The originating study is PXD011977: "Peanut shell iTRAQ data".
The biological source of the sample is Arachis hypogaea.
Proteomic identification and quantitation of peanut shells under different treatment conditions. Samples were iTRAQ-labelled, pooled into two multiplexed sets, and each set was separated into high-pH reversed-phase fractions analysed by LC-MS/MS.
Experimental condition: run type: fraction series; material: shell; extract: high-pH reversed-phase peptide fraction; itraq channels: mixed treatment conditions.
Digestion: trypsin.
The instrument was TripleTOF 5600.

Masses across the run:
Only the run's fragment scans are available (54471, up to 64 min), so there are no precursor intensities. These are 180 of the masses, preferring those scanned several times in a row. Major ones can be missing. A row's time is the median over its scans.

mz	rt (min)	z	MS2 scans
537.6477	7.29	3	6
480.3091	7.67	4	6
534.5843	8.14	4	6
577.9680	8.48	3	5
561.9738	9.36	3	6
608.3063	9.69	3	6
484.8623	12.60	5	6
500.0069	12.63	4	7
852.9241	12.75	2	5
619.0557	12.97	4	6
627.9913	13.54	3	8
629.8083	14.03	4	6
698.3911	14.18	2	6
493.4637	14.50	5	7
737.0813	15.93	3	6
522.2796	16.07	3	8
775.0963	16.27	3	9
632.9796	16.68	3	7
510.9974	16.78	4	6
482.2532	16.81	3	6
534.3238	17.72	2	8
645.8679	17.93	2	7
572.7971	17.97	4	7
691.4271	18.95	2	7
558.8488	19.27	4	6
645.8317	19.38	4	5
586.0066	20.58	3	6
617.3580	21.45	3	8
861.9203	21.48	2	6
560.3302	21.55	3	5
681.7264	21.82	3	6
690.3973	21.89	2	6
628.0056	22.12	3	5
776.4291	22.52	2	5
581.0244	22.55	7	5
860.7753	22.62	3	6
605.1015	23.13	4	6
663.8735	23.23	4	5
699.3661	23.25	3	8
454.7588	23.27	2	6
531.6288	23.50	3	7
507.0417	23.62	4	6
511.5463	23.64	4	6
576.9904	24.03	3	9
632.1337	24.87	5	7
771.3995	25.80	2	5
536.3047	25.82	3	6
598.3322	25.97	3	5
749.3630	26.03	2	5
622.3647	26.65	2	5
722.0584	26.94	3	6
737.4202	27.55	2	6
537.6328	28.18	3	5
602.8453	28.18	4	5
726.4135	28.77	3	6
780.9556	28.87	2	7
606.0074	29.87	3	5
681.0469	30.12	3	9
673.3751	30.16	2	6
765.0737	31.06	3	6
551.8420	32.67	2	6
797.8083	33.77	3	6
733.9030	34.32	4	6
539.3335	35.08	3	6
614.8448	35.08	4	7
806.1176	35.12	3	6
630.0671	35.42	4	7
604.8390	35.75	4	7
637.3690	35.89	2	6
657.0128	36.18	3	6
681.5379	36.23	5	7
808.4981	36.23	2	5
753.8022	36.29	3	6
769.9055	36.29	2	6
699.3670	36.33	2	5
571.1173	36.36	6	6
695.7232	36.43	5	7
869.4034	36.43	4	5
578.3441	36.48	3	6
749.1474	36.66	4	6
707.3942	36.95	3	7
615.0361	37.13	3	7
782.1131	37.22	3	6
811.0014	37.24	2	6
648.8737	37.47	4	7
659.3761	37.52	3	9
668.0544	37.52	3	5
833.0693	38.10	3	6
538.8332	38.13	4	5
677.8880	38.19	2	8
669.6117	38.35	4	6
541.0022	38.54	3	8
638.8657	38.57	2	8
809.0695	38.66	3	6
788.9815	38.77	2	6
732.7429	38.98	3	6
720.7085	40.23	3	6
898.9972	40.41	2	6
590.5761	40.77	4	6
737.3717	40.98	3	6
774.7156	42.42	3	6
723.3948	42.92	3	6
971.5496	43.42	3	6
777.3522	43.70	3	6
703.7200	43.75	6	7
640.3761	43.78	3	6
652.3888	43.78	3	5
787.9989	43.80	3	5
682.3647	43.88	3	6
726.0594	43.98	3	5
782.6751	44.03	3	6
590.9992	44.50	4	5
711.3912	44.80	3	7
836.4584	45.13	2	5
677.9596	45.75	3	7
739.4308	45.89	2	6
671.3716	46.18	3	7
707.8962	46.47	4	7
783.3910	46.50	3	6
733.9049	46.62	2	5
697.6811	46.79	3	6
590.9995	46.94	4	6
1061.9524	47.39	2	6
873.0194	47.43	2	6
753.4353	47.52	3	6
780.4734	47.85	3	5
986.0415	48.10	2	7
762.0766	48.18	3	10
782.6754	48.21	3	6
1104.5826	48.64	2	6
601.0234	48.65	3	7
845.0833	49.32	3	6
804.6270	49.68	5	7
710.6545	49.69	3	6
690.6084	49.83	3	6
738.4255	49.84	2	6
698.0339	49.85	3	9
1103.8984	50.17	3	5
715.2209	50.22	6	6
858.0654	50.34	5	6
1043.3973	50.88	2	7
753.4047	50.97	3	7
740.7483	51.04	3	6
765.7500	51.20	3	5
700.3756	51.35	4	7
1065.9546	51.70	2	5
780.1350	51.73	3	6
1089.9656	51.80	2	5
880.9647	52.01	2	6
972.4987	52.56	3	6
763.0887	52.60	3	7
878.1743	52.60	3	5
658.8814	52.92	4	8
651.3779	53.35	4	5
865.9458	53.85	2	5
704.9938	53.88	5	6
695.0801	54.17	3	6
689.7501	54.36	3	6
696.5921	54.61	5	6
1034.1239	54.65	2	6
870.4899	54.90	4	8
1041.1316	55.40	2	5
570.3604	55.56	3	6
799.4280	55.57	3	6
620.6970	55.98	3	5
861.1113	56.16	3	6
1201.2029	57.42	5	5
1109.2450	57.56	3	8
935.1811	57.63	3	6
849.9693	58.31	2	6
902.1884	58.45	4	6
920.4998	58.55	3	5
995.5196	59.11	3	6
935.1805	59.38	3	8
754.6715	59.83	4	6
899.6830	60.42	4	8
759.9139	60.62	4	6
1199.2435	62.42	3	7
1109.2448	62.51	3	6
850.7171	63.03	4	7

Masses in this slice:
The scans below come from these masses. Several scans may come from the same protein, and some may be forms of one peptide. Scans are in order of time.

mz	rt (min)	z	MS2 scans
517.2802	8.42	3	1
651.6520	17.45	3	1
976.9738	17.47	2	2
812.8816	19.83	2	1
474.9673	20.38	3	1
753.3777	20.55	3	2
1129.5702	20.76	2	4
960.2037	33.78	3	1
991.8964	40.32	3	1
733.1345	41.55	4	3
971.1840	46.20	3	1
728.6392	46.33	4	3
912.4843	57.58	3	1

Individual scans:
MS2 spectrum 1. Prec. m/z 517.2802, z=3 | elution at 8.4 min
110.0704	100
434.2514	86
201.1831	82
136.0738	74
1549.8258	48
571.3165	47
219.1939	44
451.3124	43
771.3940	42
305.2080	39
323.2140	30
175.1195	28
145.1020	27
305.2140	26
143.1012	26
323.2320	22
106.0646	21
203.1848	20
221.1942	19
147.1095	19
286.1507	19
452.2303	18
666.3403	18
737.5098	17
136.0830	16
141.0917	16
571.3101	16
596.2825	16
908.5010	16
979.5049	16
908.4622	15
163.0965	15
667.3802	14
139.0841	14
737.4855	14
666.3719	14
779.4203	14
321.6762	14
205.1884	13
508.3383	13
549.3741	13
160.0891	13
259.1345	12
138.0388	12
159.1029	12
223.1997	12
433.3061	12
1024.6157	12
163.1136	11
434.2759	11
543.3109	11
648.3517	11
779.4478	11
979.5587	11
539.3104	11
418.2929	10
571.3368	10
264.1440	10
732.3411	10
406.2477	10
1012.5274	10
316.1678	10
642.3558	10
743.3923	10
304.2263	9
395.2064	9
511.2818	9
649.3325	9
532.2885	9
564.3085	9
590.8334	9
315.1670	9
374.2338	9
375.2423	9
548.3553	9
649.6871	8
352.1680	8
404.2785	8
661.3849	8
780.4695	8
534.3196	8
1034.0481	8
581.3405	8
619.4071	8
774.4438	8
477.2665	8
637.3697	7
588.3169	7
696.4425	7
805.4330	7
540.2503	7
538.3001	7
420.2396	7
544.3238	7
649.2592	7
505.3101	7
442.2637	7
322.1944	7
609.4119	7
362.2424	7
Fragment ions: 110.0704 is imm(H), 136.0738 is imm(Y), 175.1195 is y1, 305.2140 is whole tag, 321.6762 is b3 2+, 375.2423 is y3, 434.2514 is b1, 511.2818 is precursor-H2O 3+, 538.3001 is y4, 543.3109 is a2, 571.3165 is b2, 642.3558 is b3, 648.3517 is y5-H2O, 649.3325 is y5-NH3, 771.3940 is b4, 779.4478 is y6, 908.5010 is y7, 979.5049 is y8, 1012.5274 is b6, 1549.8258 is precursor
ID: [+304.2054]-EHAEIQYVTR (0.99)

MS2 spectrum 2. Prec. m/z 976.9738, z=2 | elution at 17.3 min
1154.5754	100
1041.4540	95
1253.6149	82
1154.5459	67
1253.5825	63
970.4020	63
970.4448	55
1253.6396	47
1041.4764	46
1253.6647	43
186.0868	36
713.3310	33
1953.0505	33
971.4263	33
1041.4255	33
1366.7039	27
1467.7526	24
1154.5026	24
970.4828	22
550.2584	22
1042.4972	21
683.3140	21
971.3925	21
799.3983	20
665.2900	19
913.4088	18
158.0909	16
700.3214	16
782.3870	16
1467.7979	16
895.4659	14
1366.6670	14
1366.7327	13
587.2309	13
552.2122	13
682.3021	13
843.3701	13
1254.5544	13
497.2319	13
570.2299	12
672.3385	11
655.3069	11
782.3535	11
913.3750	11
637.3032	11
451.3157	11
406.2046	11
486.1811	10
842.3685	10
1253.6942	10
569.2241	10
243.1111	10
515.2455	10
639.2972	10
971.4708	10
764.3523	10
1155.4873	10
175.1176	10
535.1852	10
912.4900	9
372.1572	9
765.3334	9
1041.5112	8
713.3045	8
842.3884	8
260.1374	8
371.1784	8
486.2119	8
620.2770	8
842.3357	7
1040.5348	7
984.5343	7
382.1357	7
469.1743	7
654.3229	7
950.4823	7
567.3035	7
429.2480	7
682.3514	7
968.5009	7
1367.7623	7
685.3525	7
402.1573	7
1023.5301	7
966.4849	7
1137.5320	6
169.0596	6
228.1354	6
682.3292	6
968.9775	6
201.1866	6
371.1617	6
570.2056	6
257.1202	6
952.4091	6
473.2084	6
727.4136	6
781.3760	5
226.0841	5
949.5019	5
Fragment ions: 158.0909 is a2, 169.0596 is b2-NH3, 175.1176 is y1, 186.0868 is b2, 226.0841 is b3-NH3, 243.1111 is b3, 371.1617 is b4, 406.2046 is y4, 469.1743 is b5-NH3, 550.2584 is y6, 569.2241 is b6-H2O, 570.2056 is b6-NH3, 587.2309 is b6, 682.3021 is b7-H2O, 700.3214 is b7, 713.3310 is y7, 781.3760 is b8-H2O, 782.3535 is b8-NH3, 799.3983 is b8, 842.3685 is y8, 895.4659 is b9-NH3, 912.4900 is b9, 913.4088 is y9, 952.4091 is y10-H2O, 966.4849 is b10-NH3, 1023.5301 is b11-NH3, 1040.5348 is b11, 1041.4540 is y11, 1137.5320 is y12-NH3, 1154.5459 is y12, 1253.6149 is y13, 1366.7039 is y14, 1467.7526 is y15
ID: NAGQDTIVLAGAEYGSGSSR (0.99)

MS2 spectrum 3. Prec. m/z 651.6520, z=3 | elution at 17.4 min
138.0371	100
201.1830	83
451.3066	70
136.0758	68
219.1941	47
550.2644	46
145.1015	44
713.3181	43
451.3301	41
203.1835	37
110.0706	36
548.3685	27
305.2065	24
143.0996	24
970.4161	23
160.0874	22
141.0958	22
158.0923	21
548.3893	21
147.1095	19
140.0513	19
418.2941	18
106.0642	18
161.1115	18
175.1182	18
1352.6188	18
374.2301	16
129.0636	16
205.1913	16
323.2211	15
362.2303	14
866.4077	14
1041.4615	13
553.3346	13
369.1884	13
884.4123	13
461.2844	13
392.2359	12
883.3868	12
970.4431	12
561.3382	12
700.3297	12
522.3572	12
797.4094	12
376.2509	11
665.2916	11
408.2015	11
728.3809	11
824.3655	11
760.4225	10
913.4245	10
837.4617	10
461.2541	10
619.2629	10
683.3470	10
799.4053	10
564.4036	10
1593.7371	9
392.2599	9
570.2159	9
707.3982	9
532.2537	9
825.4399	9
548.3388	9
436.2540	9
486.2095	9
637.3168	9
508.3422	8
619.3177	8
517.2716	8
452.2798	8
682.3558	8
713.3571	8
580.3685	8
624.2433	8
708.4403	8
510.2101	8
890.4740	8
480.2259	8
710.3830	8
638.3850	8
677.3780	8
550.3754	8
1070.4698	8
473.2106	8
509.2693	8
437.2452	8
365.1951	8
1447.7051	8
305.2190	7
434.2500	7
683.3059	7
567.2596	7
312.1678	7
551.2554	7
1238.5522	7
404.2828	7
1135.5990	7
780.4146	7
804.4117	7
Same neutral mass as scan 2, at another charge and at about the same time. Shared peaks include scan 2's b7, b8, y1, y6, y7 and y11.
Fragment ions: 136.0758 is imm(Y), 158.0923 is a2, 175.1182 is y1, 532.2537 is y6-H2O, 550.2644 is y6, 570.2159 is b6-NH3, 683.3059 is b7-NH3, 700.3297 is b7, 713.3181 is y7, 799.4053 is b8, 824.3655 is y8-H2O, 884.4123 is y18 2+, 970.4161 is y10, 1041.4615 is y11
ID: NAGQDTIVLAGAEYGSGSSR (0.90)

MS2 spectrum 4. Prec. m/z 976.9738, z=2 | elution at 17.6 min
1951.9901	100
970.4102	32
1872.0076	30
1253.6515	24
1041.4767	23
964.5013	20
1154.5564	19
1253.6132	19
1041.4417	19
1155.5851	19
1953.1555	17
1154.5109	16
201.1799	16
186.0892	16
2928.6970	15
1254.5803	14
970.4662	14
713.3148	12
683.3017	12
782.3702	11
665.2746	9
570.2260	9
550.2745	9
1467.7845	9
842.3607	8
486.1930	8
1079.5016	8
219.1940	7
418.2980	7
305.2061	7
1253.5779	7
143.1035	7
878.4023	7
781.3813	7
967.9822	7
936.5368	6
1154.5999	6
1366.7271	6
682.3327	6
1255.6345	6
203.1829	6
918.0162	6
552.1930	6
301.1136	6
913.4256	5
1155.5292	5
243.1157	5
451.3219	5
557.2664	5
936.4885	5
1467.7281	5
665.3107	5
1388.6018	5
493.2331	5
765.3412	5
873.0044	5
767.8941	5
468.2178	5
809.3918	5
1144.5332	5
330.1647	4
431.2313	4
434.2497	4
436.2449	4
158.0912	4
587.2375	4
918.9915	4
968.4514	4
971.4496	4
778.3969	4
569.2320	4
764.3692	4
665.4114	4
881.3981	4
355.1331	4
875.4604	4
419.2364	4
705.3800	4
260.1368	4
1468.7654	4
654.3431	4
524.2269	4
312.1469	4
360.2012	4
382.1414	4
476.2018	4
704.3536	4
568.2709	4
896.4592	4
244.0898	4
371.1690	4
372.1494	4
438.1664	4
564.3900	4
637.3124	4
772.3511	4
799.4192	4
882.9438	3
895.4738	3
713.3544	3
The same precursor as scan 2 and at about the same time. Shared peaks include that scan's b4, b6, y7, y8, y11, y12, y13 and y15.
Fragment ions: 158.0912 is a2, 186.0892 is b2, 301.1136 is GQD internal, 330.1647 is DTI internal, 371.1690 is b4, 372.1494 is AGQD internal, 476.2018 is y5-NH3, 486.1930 is b5, 493.2331 is y5, 569.2320 is b6-H2O, 570.2260 is b6-NH3, 587.2375 is b6, 683.3017 is b7-NH3, 713.3148 is y7, 781.3813 is b8-H2O, 782.3702 is b8-NH3, 842.3607 is y8, 967.9822 is precursor-H2O 2+, 968.4514 is precursor-NH3 2+, 970.4102 is y10, 1041.4767 is y11, 1154.5564 is y12, 1253.6132 is y13, 1467.7281 is y15
ID: NAGQDTIVLAGAEYGSGSSR (0.99)

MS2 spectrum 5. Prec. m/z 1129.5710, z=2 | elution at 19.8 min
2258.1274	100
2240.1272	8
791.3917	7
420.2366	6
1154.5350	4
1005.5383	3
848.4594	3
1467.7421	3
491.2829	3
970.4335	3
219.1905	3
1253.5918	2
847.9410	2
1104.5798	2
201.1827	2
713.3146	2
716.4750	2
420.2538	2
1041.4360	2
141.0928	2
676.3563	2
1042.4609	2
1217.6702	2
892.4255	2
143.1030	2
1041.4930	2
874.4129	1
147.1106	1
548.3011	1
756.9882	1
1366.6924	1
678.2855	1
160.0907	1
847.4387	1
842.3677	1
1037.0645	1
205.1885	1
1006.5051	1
Against scan 3, the neutral mass is about 305.19 Da heavier. Recurring here: scan 3's y7 and y10. Shifted by that mass: scan 3's b8 to 1104.5798.
Fragment ions: 420.2366 is b1, 491.2829 is b2, 548.3011 is b3, 676.3563 is b4, 713.3146 is y7, 791.3917 is b5, 842.3677 is y8, 874.4129 is b6-H2O, 892.4255 is b6, 970.4335 is y10, 1104.5798 is b8, 1154.5350 is y12, 1217.6702 is b9, 1253.5918 is y13, 1366.6924 is y14, 1467.7421 is y15, 2258.1274 is precursor
ID: [+304.2054]-N[+0.9840]AGQDTIVLAGAEYGSGSSR (0.99)

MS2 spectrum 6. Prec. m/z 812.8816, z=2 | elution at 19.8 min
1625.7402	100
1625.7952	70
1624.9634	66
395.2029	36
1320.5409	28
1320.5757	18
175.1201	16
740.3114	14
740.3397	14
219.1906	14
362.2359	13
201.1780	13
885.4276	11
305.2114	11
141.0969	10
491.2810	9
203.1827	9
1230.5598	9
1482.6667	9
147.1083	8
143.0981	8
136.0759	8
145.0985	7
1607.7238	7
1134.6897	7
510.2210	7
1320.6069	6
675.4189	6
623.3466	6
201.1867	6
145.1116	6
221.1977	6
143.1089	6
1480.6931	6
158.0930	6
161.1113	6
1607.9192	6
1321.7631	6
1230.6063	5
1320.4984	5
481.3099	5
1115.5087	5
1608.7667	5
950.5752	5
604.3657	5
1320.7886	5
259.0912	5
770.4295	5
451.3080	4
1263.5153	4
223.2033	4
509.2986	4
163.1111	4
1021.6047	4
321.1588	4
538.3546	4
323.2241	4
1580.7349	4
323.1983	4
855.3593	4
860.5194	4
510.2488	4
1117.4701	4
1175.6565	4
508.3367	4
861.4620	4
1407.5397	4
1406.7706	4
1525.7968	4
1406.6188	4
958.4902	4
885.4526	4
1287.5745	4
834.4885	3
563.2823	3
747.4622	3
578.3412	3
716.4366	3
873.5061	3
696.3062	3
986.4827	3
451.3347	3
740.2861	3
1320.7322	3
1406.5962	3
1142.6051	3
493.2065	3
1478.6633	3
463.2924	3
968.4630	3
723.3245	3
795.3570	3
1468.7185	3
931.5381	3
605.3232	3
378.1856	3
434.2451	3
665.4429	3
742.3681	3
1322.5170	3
Fragment ions: 136.0759 is imm(Y), 158.0930 is y1-NH3, 175.1201 is y1, 305.2114 is whole tag, 321.1588 is y2-NH3, 362.2359 is b1, 395.2029 is y3, 481.3099 is a2, 493.2065 is y4-NH3, 509.2986 is b2, 510.2210 is y4, 605.3232 is b3-H2O, 623.3466 is b3, 740.3114 is y6, 855.3593 is y7, 885.4526 is b5, 958.4902 is a6, 968.4630 is b6-H2O, 986.4827 is b6, 1230.5598 is b8, 1263.5153 is y10, 1287.5745 is b9
ID: [+304.2054]-GFNFDTEDGYR (0.99)

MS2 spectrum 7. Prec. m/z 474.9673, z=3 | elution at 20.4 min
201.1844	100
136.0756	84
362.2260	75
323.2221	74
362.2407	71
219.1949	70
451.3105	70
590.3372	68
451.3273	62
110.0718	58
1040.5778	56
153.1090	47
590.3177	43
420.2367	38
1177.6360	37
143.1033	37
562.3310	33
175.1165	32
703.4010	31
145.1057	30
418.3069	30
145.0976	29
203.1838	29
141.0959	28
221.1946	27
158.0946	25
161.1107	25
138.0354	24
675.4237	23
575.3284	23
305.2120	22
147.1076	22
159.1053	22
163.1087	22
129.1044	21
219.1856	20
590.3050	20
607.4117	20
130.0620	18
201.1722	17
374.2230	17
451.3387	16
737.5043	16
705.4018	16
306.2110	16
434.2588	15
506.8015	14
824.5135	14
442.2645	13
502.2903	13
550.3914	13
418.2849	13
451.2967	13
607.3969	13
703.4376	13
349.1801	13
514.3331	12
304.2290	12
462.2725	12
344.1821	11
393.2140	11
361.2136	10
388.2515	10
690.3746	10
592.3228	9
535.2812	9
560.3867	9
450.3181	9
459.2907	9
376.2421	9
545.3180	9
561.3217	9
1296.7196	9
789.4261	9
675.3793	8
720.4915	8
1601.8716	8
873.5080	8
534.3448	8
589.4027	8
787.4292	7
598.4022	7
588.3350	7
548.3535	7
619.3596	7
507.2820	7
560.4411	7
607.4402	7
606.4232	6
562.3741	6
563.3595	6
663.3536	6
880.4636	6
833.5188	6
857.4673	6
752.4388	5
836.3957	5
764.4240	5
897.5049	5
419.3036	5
Fragment ions: 305.2120 is whole tag, 362.2407 is b1, 451.3105 is y1, 459.2907 is b2, 550.3914 is y2, 562.3310 is a3, 590.3177 is b3, 607.4117 is y3, 703.4010 is b4, 720.4915 is y4, 873.5080 is b6
ID: [+304.2054]-GPMLLGVK[+304.2054] (0.90)

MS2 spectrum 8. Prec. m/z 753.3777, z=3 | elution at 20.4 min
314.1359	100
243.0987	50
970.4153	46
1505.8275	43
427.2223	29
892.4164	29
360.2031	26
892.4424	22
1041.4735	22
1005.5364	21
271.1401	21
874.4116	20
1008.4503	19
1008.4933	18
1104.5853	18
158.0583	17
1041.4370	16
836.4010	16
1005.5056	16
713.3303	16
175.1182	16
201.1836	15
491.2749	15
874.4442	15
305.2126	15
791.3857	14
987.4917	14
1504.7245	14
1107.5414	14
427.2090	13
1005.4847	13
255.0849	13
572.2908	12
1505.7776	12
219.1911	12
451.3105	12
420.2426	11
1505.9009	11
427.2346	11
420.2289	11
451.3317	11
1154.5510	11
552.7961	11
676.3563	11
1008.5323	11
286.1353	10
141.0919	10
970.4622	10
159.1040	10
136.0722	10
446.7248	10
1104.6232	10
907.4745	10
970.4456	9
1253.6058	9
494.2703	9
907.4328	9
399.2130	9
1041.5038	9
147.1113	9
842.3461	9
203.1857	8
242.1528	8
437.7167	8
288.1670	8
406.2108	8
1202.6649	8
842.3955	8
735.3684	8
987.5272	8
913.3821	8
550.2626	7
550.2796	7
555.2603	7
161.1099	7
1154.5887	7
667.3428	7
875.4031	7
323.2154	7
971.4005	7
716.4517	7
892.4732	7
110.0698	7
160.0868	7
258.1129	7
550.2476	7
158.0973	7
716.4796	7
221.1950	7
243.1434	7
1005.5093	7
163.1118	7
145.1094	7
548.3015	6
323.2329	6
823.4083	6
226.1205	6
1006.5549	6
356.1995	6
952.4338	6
Same neutral mass as scan 5, in a different charge state. Shared peaks include scan 5's b4, b5, b6, b8, y7, y10, y12 and y13.
Fragment ions: 175.1182 is y1, 242.1528 is LAG internal, 305.2126 is whole tag, 406.2108 is y4, 420.2426 is b1, 491.2749 is b2, 548.3015 is b3, 550.2626 is y6, 676.3563 is b4, 713.3303 is y7, 791.3857 is b5, 874.4116 is b6-H2O, 875.4031 is b6-NH3, 892.4424 is b6, 970.4153 is y10, 987.4917 is b7-H2O, 1005.5093 is b7, 1041.4735 is y11, 1104.5853 is b8, 1154.5510 is y12, 1253.6058 is y13
ID: [+304.2054]-N[+0.9840]AGQDTIVLAGAEYGSGSSR (0.99)

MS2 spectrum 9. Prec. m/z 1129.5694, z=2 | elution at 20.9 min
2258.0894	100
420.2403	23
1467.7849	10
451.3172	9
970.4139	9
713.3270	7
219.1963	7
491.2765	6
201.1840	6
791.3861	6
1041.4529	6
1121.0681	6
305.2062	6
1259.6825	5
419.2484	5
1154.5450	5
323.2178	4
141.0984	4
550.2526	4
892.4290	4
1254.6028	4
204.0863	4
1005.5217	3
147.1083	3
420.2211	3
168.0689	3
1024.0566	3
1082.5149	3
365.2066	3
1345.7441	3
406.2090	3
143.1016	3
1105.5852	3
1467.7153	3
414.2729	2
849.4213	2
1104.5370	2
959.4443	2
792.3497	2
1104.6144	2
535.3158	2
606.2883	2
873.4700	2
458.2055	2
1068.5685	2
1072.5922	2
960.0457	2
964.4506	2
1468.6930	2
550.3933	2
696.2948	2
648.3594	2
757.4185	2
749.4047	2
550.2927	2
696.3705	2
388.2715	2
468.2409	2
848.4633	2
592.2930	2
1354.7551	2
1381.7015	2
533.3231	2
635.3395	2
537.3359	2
Same precursor as scan 5. The peaks in common include that scan's b1, b2, b5, b6, y7, y10, y12 and y15.
Fragment ions: 406.2090 is y4, 420.2403 is b1, 491.2765 is b2, 550.2526 is y6, 696.2948 is y7-NH3, 713.3270 is y7, 791.3861 is b5, 892.4290 is b6, 970.4139 is y10, 1005.5217 is b7, 1041.4529 is y11, 1121.0681 is precursor-NH3 2+, 1154.5450 is y12, 1345.7441 is b11, 1467.7153 is y15
ID: [+304.2054]-N[+0.9840]AGQDTIVLAGAEYGSGSSR (0.99)

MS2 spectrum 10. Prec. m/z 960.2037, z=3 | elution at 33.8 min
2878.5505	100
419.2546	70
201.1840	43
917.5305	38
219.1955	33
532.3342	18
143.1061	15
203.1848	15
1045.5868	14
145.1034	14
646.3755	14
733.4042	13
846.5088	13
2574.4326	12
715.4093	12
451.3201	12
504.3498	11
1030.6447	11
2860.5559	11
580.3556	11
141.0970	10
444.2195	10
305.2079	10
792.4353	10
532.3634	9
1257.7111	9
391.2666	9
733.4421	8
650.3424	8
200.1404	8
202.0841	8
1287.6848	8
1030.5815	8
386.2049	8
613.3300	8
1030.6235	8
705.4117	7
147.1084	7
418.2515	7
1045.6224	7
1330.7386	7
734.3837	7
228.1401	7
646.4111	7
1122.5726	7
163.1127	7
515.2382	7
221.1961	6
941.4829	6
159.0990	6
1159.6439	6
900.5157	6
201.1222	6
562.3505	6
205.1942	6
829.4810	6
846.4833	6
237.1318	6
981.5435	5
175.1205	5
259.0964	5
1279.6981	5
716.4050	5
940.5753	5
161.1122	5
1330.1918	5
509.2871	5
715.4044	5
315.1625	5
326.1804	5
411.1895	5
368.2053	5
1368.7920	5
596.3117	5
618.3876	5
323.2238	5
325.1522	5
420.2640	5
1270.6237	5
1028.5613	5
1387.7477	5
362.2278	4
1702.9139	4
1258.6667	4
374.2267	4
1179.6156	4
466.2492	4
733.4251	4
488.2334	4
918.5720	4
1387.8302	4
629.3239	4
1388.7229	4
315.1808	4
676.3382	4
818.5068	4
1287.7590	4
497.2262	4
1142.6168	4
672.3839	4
Fragment ions: 315.1625 is INS internal, 368.2053 is NPR internal, 386.2049 is NSLA internal, 391.2666 is a1, 419.2546 is b1, 451.3201 is y1, 504.3498 is a2, 532.3342 is b2, 562.3505 is y2-H2O, 580.3556 is y2, 618.3876 is a3, 646.3755 is b3, 705.4117 is a4, 715.4044 is b4-H2O, 733.4042 is b4, 792.4353 is y4, 829.4810 is b5-NH3, 846.5088 is b5, 900.5157 is b6-NH3, 917.5305 is b6, 981.5435 is y14 2+, 1028.5613 is y6-NH3, 1030.6235 is b7, 1045.5868 is y6, 1142.6168 is y7-NH3, 1159.6439 is y7, 1387.7477 is y9, 1702.9139 is b13-NH3
ID: [+304.2054]-NINSLALFSNIEVNPRPDEK[+304.2054] (0.99)

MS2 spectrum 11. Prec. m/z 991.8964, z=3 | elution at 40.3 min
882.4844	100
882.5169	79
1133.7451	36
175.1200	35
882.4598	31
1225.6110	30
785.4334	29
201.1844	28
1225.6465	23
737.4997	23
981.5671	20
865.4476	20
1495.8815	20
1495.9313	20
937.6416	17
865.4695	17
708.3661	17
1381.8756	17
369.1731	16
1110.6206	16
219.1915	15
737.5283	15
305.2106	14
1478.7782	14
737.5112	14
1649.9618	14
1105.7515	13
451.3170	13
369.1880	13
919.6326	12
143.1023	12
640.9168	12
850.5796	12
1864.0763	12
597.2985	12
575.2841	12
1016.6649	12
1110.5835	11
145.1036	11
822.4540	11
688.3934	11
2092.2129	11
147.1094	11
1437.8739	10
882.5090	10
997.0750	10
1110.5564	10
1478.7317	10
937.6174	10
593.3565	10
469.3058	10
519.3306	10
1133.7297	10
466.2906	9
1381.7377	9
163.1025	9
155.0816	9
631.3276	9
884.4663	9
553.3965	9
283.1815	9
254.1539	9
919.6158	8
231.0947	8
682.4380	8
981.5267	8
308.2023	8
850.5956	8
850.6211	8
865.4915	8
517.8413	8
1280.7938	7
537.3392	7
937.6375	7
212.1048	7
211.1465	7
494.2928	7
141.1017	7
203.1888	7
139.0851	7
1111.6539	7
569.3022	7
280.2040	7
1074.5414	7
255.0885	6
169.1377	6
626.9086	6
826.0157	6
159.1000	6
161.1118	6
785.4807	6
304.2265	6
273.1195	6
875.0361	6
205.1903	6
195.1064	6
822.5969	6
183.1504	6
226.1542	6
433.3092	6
Fragment ions: 175.1200 is y1, 212.1048 is GGP internal, 273.1195 is y2-NH3, 517.8413 is b4 2+, 575.2841 is y4, 640.9168 is b6 2+, 682.4380 is b7-H2O 2+, 737.5112 is b1, 785.4334 is y6, 822.5969 is a2, 850.5956 is b2, 865.4476 is y7-NH3, 875.0361 is b12 2+, 882.4844 is y7, 919.6158 is b3-H2O, 937.6375 is b3, 981.5671 is y8, 997.0750 is b14 2+, 1016.6649 is b4-H2O, 1110.5835 is y9, 1133.7451 is b5, 1225.6110 is y10, 1280.7938 is b6, 1381.7377 is y12, 1381.8756 is b7, 1478.7782 is y13, 1495.9313 is b9, 1649.9618 is b11, 1864.0763 is b13, 2092.2129 is b15
ID: [+304.2054]-K[+304.2054]LSPVFTGGPGVDEVPPIWVDR (0.99)

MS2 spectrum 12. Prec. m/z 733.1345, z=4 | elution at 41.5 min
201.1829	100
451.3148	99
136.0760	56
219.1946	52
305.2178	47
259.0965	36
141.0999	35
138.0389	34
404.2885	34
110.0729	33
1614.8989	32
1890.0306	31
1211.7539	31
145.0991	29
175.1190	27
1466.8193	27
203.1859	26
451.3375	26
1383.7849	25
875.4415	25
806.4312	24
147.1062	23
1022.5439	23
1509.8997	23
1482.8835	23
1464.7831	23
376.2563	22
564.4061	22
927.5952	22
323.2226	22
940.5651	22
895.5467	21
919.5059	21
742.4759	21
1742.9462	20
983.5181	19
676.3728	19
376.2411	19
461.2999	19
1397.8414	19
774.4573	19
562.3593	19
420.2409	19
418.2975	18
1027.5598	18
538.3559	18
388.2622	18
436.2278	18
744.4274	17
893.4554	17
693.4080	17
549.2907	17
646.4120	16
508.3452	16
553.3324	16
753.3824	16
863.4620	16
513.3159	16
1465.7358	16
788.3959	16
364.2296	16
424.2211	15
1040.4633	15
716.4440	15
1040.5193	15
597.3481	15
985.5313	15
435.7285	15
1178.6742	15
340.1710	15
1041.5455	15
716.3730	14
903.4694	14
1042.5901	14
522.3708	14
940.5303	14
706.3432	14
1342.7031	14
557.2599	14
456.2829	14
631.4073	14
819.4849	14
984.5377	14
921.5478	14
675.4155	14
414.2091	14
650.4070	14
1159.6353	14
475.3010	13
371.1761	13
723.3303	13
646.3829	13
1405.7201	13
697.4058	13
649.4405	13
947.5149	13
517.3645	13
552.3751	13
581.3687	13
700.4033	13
Fragment ions: 136.0760 is imm(Y), 404.2885 is b1, 451.3148 is y1, 461.2999 is b2, 552.3751 is y2, 562.3593 is b3, 697.4058 is y3-H2O, 788.3959 is b5-H2O, 806.4312 is b5, 863.4620 is y13-NH3 2+, 875.4415 is b6-H2O, 893.4554 is b6, 1027.5598 is y7, 1040.5193 is b7, 1383.7849 is y10, 1482.8835 is y11, 1742.9462 is y13, 1890.0306 is y14
ID: [+304.2054]-VGTEDSFFEMVSLRPGGTYTK[+304.2054] (0.99)

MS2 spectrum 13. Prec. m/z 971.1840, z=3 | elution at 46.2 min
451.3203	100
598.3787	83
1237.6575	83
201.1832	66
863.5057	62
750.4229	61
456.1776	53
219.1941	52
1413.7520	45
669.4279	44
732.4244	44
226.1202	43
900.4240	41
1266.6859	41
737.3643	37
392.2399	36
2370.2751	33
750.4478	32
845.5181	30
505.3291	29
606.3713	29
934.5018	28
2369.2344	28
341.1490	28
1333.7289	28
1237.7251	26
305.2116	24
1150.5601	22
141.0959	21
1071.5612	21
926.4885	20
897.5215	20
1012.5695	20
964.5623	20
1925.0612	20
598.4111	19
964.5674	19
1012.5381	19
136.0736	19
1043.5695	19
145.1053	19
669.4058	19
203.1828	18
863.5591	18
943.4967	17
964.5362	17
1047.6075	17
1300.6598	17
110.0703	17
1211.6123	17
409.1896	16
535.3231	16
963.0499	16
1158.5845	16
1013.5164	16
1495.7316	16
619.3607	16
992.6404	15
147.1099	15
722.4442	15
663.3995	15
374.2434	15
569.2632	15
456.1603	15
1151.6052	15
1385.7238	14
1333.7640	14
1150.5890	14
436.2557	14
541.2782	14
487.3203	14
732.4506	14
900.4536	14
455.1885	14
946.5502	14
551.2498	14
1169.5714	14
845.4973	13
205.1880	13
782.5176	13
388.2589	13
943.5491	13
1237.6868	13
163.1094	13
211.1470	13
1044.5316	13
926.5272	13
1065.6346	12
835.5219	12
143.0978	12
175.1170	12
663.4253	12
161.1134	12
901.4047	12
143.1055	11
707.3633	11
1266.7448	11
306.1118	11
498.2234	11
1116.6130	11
Fragment ions: 305.2116 is whole tag, 392.2399 is b1, 409.1896 is NFF internal, 451.3203 is y1, 455.1885 is NPQD internal, 487.3203 is b2-H2O, 505.3291 is b2, 598.3787 is y2, 606.3713 is b3, 663.3995 is b4, 669.4279 is y3, 732.4244 is b5-H2O, 750.4229 is b5, 782.5176 is y4, 835.5219 is a6, 845.4973 is b6-H2O, 863.5057 is b6, 897.5215 is y5, 946.5502 is b7-H2O, 964.5623 is b7, 1012.5695 is y6, 1047.6075 is b8-H2O, 1237.6868 is y8, 1266.6859 is b10, 1333.7289 is y9-H2O, 1413.7520 is b11
ID: [+304.2054]-SLTGSITTSNFFNPQDDLAFK[+304.2054] (0.99)
Likely interfering peptide: [+304.2054]-MVAAGAEHSAAITEDGVLYGWGWGR (3+), giving 535.3231 is b2, 934.5018 is b7, 1071.5612 is b8, 1158.5845 is b9, 1300.6598 is b11

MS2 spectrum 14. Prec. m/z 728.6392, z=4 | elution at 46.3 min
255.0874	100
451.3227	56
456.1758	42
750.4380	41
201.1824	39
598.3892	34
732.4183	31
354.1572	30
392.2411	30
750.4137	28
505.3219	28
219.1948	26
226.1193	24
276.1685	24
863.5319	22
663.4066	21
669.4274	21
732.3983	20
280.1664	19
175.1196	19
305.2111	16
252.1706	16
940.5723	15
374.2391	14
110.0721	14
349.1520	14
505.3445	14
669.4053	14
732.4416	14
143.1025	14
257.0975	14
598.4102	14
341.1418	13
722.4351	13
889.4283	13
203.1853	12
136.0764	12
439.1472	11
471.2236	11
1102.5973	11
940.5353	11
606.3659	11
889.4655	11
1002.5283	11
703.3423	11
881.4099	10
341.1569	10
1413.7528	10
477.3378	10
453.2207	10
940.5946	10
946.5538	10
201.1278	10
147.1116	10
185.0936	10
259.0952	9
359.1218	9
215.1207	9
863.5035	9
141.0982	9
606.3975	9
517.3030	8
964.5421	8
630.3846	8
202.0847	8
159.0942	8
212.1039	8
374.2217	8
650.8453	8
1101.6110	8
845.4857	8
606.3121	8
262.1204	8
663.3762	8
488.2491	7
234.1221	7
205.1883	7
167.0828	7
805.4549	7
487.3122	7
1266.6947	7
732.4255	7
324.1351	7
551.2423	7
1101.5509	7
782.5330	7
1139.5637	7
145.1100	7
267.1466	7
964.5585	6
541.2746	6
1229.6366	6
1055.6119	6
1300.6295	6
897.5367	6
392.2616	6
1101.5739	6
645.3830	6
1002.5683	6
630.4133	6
Same neutral mass as scan 13, at another charge and at about the same time. Shared peaks include that scan's b6, b7, b10, b11, y1, y2, y3 and y5.
Fragment ions: 305.2111 is whole tag, 349.1520 is SNF internal, 359.1218 is QDD internal, 392.2411 is b1, 451.3227 is y1, 456.1758 is PQDD internal, 477.3378 is a2, 487.3122 is b2-H2O, 505.3219 is b2, 598.3892 is y2, 606.3659 is b3, 645.3830 is b4-H2O, 663.4066 is b4, 669.4274 is y3, 722.4351 is a5, 732.4183 is b5-H2O, 750.4380 is b5, 863.5035 is b6, 897.5367 is y5, 946.5538 is b7-H2O, 964.5585 is b7, 1266.6947 is b10, 1413.7528 is b11
ID: [+304.2054]-SLTGSITTSNFFNPQDDLAFK[+304.2054] (0.99)

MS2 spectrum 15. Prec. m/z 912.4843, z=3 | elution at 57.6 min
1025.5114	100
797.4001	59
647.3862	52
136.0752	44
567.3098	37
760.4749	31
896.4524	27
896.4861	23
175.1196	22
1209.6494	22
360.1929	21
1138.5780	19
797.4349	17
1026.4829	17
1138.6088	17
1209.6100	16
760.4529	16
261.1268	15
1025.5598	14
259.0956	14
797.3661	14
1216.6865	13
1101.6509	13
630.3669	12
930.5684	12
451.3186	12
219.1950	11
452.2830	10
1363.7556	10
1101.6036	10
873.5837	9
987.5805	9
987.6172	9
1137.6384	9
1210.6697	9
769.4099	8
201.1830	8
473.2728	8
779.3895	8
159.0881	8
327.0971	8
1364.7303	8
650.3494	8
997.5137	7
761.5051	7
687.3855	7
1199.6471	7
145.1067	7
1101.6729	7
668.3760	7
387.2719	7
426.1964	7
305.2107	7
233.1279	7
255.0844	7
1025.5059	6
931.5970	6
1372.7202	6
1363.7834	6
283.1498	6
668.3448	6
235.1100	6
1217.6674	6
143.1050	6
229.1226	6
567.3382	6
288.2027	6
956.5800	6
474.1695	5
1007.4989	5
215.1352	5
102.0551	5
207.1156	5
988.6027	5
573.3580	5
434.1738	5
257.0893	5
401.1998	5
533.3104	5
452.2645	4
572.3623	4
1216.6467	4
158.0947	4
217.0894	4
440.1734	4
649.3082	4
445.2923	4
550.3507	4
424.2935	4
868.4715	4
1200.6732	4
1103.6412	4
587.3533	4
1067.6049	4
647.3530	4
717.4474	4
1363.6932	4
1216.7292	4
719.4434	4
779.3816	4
Fragment ions: 102.0551 is imm(E), 136.0752 is imm(Y), 158.0947 is y1-NH3, 175.1196 is y1, 235.1100 is AY internal, 288.2027 is y2, 305.2107 is whole tag, 360.1929 is PYV internal, 387.2719 is y3, 424.2935 is a1, 452.2830 is b1, 533.3104 is y4-NH3, 567.3098 is b2, 630.3669 is y5-NH3, 647.3862 is y5, 650.3494 is b3-H2O, 668.3448 is b3, 760.4749 is y6, 769.4099 is a4, 779.3895 is b4-H2O, 797.4001 is b4, 868.4715 is a5, 896.4524 is b5, 930.5684 is y8, 987.5805 is y9, 997.5137 is a6, 1007.4989 is b6-H2O, 1025.5114 is b6, 1101.6509 is y10, 1138.5780 is b7, 1199.6471 is y11-NH3, 1209.6494 is b8, 1216.6865 is y11, 1363.7556 is y12, 1372.7202 is b9
ID: [+304.2054]-FDTEVELAYFDNGGILPYVIR (0.99)

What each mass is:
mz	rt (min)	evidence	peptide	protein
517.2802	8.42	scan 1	[+304.2054]-EHAEIQYVTR	peptidylprolyl isomerase (A0A444YFA4)
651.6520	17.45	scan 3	NAGQDTIVLAGAEYGSGSSR	Aconitate hydratase (A0A445E1C3)
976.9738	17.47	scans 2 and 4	NAGQDTIVLAGAEYGSGSSR	Aconitate hydratase (A0A445E1C3)
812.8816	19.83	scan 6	[+304.2054]-GFNFDTEDGYR	peptidylprolyl isomerase (A0A444YFA4)
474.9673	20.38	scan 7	[+304.2054]-GPMLLGVK[+304.2054]	Aconitate hydratase (A0A445E1C3)
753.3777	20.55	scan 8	[+304.2054]-N[+0.9840]AGQDTIVLAGAEYGSGSSR	Aconitate hydratase (A0A445E1C3)
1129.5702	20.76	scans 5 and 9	[+304.2054]-N[+0.9840]AGQDTIVLAGAEYGSGSSR	Aconitate hydratase (A0A445E1C3)
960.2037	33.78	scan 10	[+304.2054]-NINSLALFSNIEVNPRPDEK[+304.2054]	Uncharacterized protein (A0A444Y8H9)
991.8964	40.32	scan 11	[+304.2054]-K[+304.2054]LSPVFTGGPGVDEVPPIWVDR	Uncharacterized protein (A0A444Y8H9)
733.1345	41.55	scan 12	[+304.2054]-VGTEDSFFEMVSLRPGGTYTK[+304.2054]	Uncharacterized protein (A0A444Y8H9)
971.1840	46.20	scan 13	[+304.2054]-SLTGSITTSNFFNPQDDLAFK[+304.2054]	Uncharacterized protein (A0A444Y8H9)
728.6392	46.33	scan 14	[+304.2054]-SLTGSITTSNFFNPQDDLAFK[+304.2054]	Uncharacterized protein (A0A444Y8H9)
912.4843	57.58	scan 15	[+304.2054]-FDTEVELAYFDNGGILPYVIR	Aconitate hydratase (A0A445E1C3)

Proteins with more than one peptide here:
- Scans 1 and 6: 2 peptides of peptidylprolyl isomerase (Ahy_B07g088718, A0A444YFA4). These scans cover residues 309-319 and 547-556 of its 556 residues.
- Scans 2, 3, 4, 5, 7, 8, 9 and 15: 3 peptides of Aconitate hydratase (Ahy_A03g015651, A0A445E1C3). These scans cover residues 854-873, 879-886 and 961-981 of its 986 residues.
- Scans 10, 11, 12, 13 and 14: 4 peptides of Uncharacterized protein (Ahy_B08g094224, A0A444Y8H9). These scans cover residues 610-630, 839-858, 917-937 and 965-986 of its 1308 residues.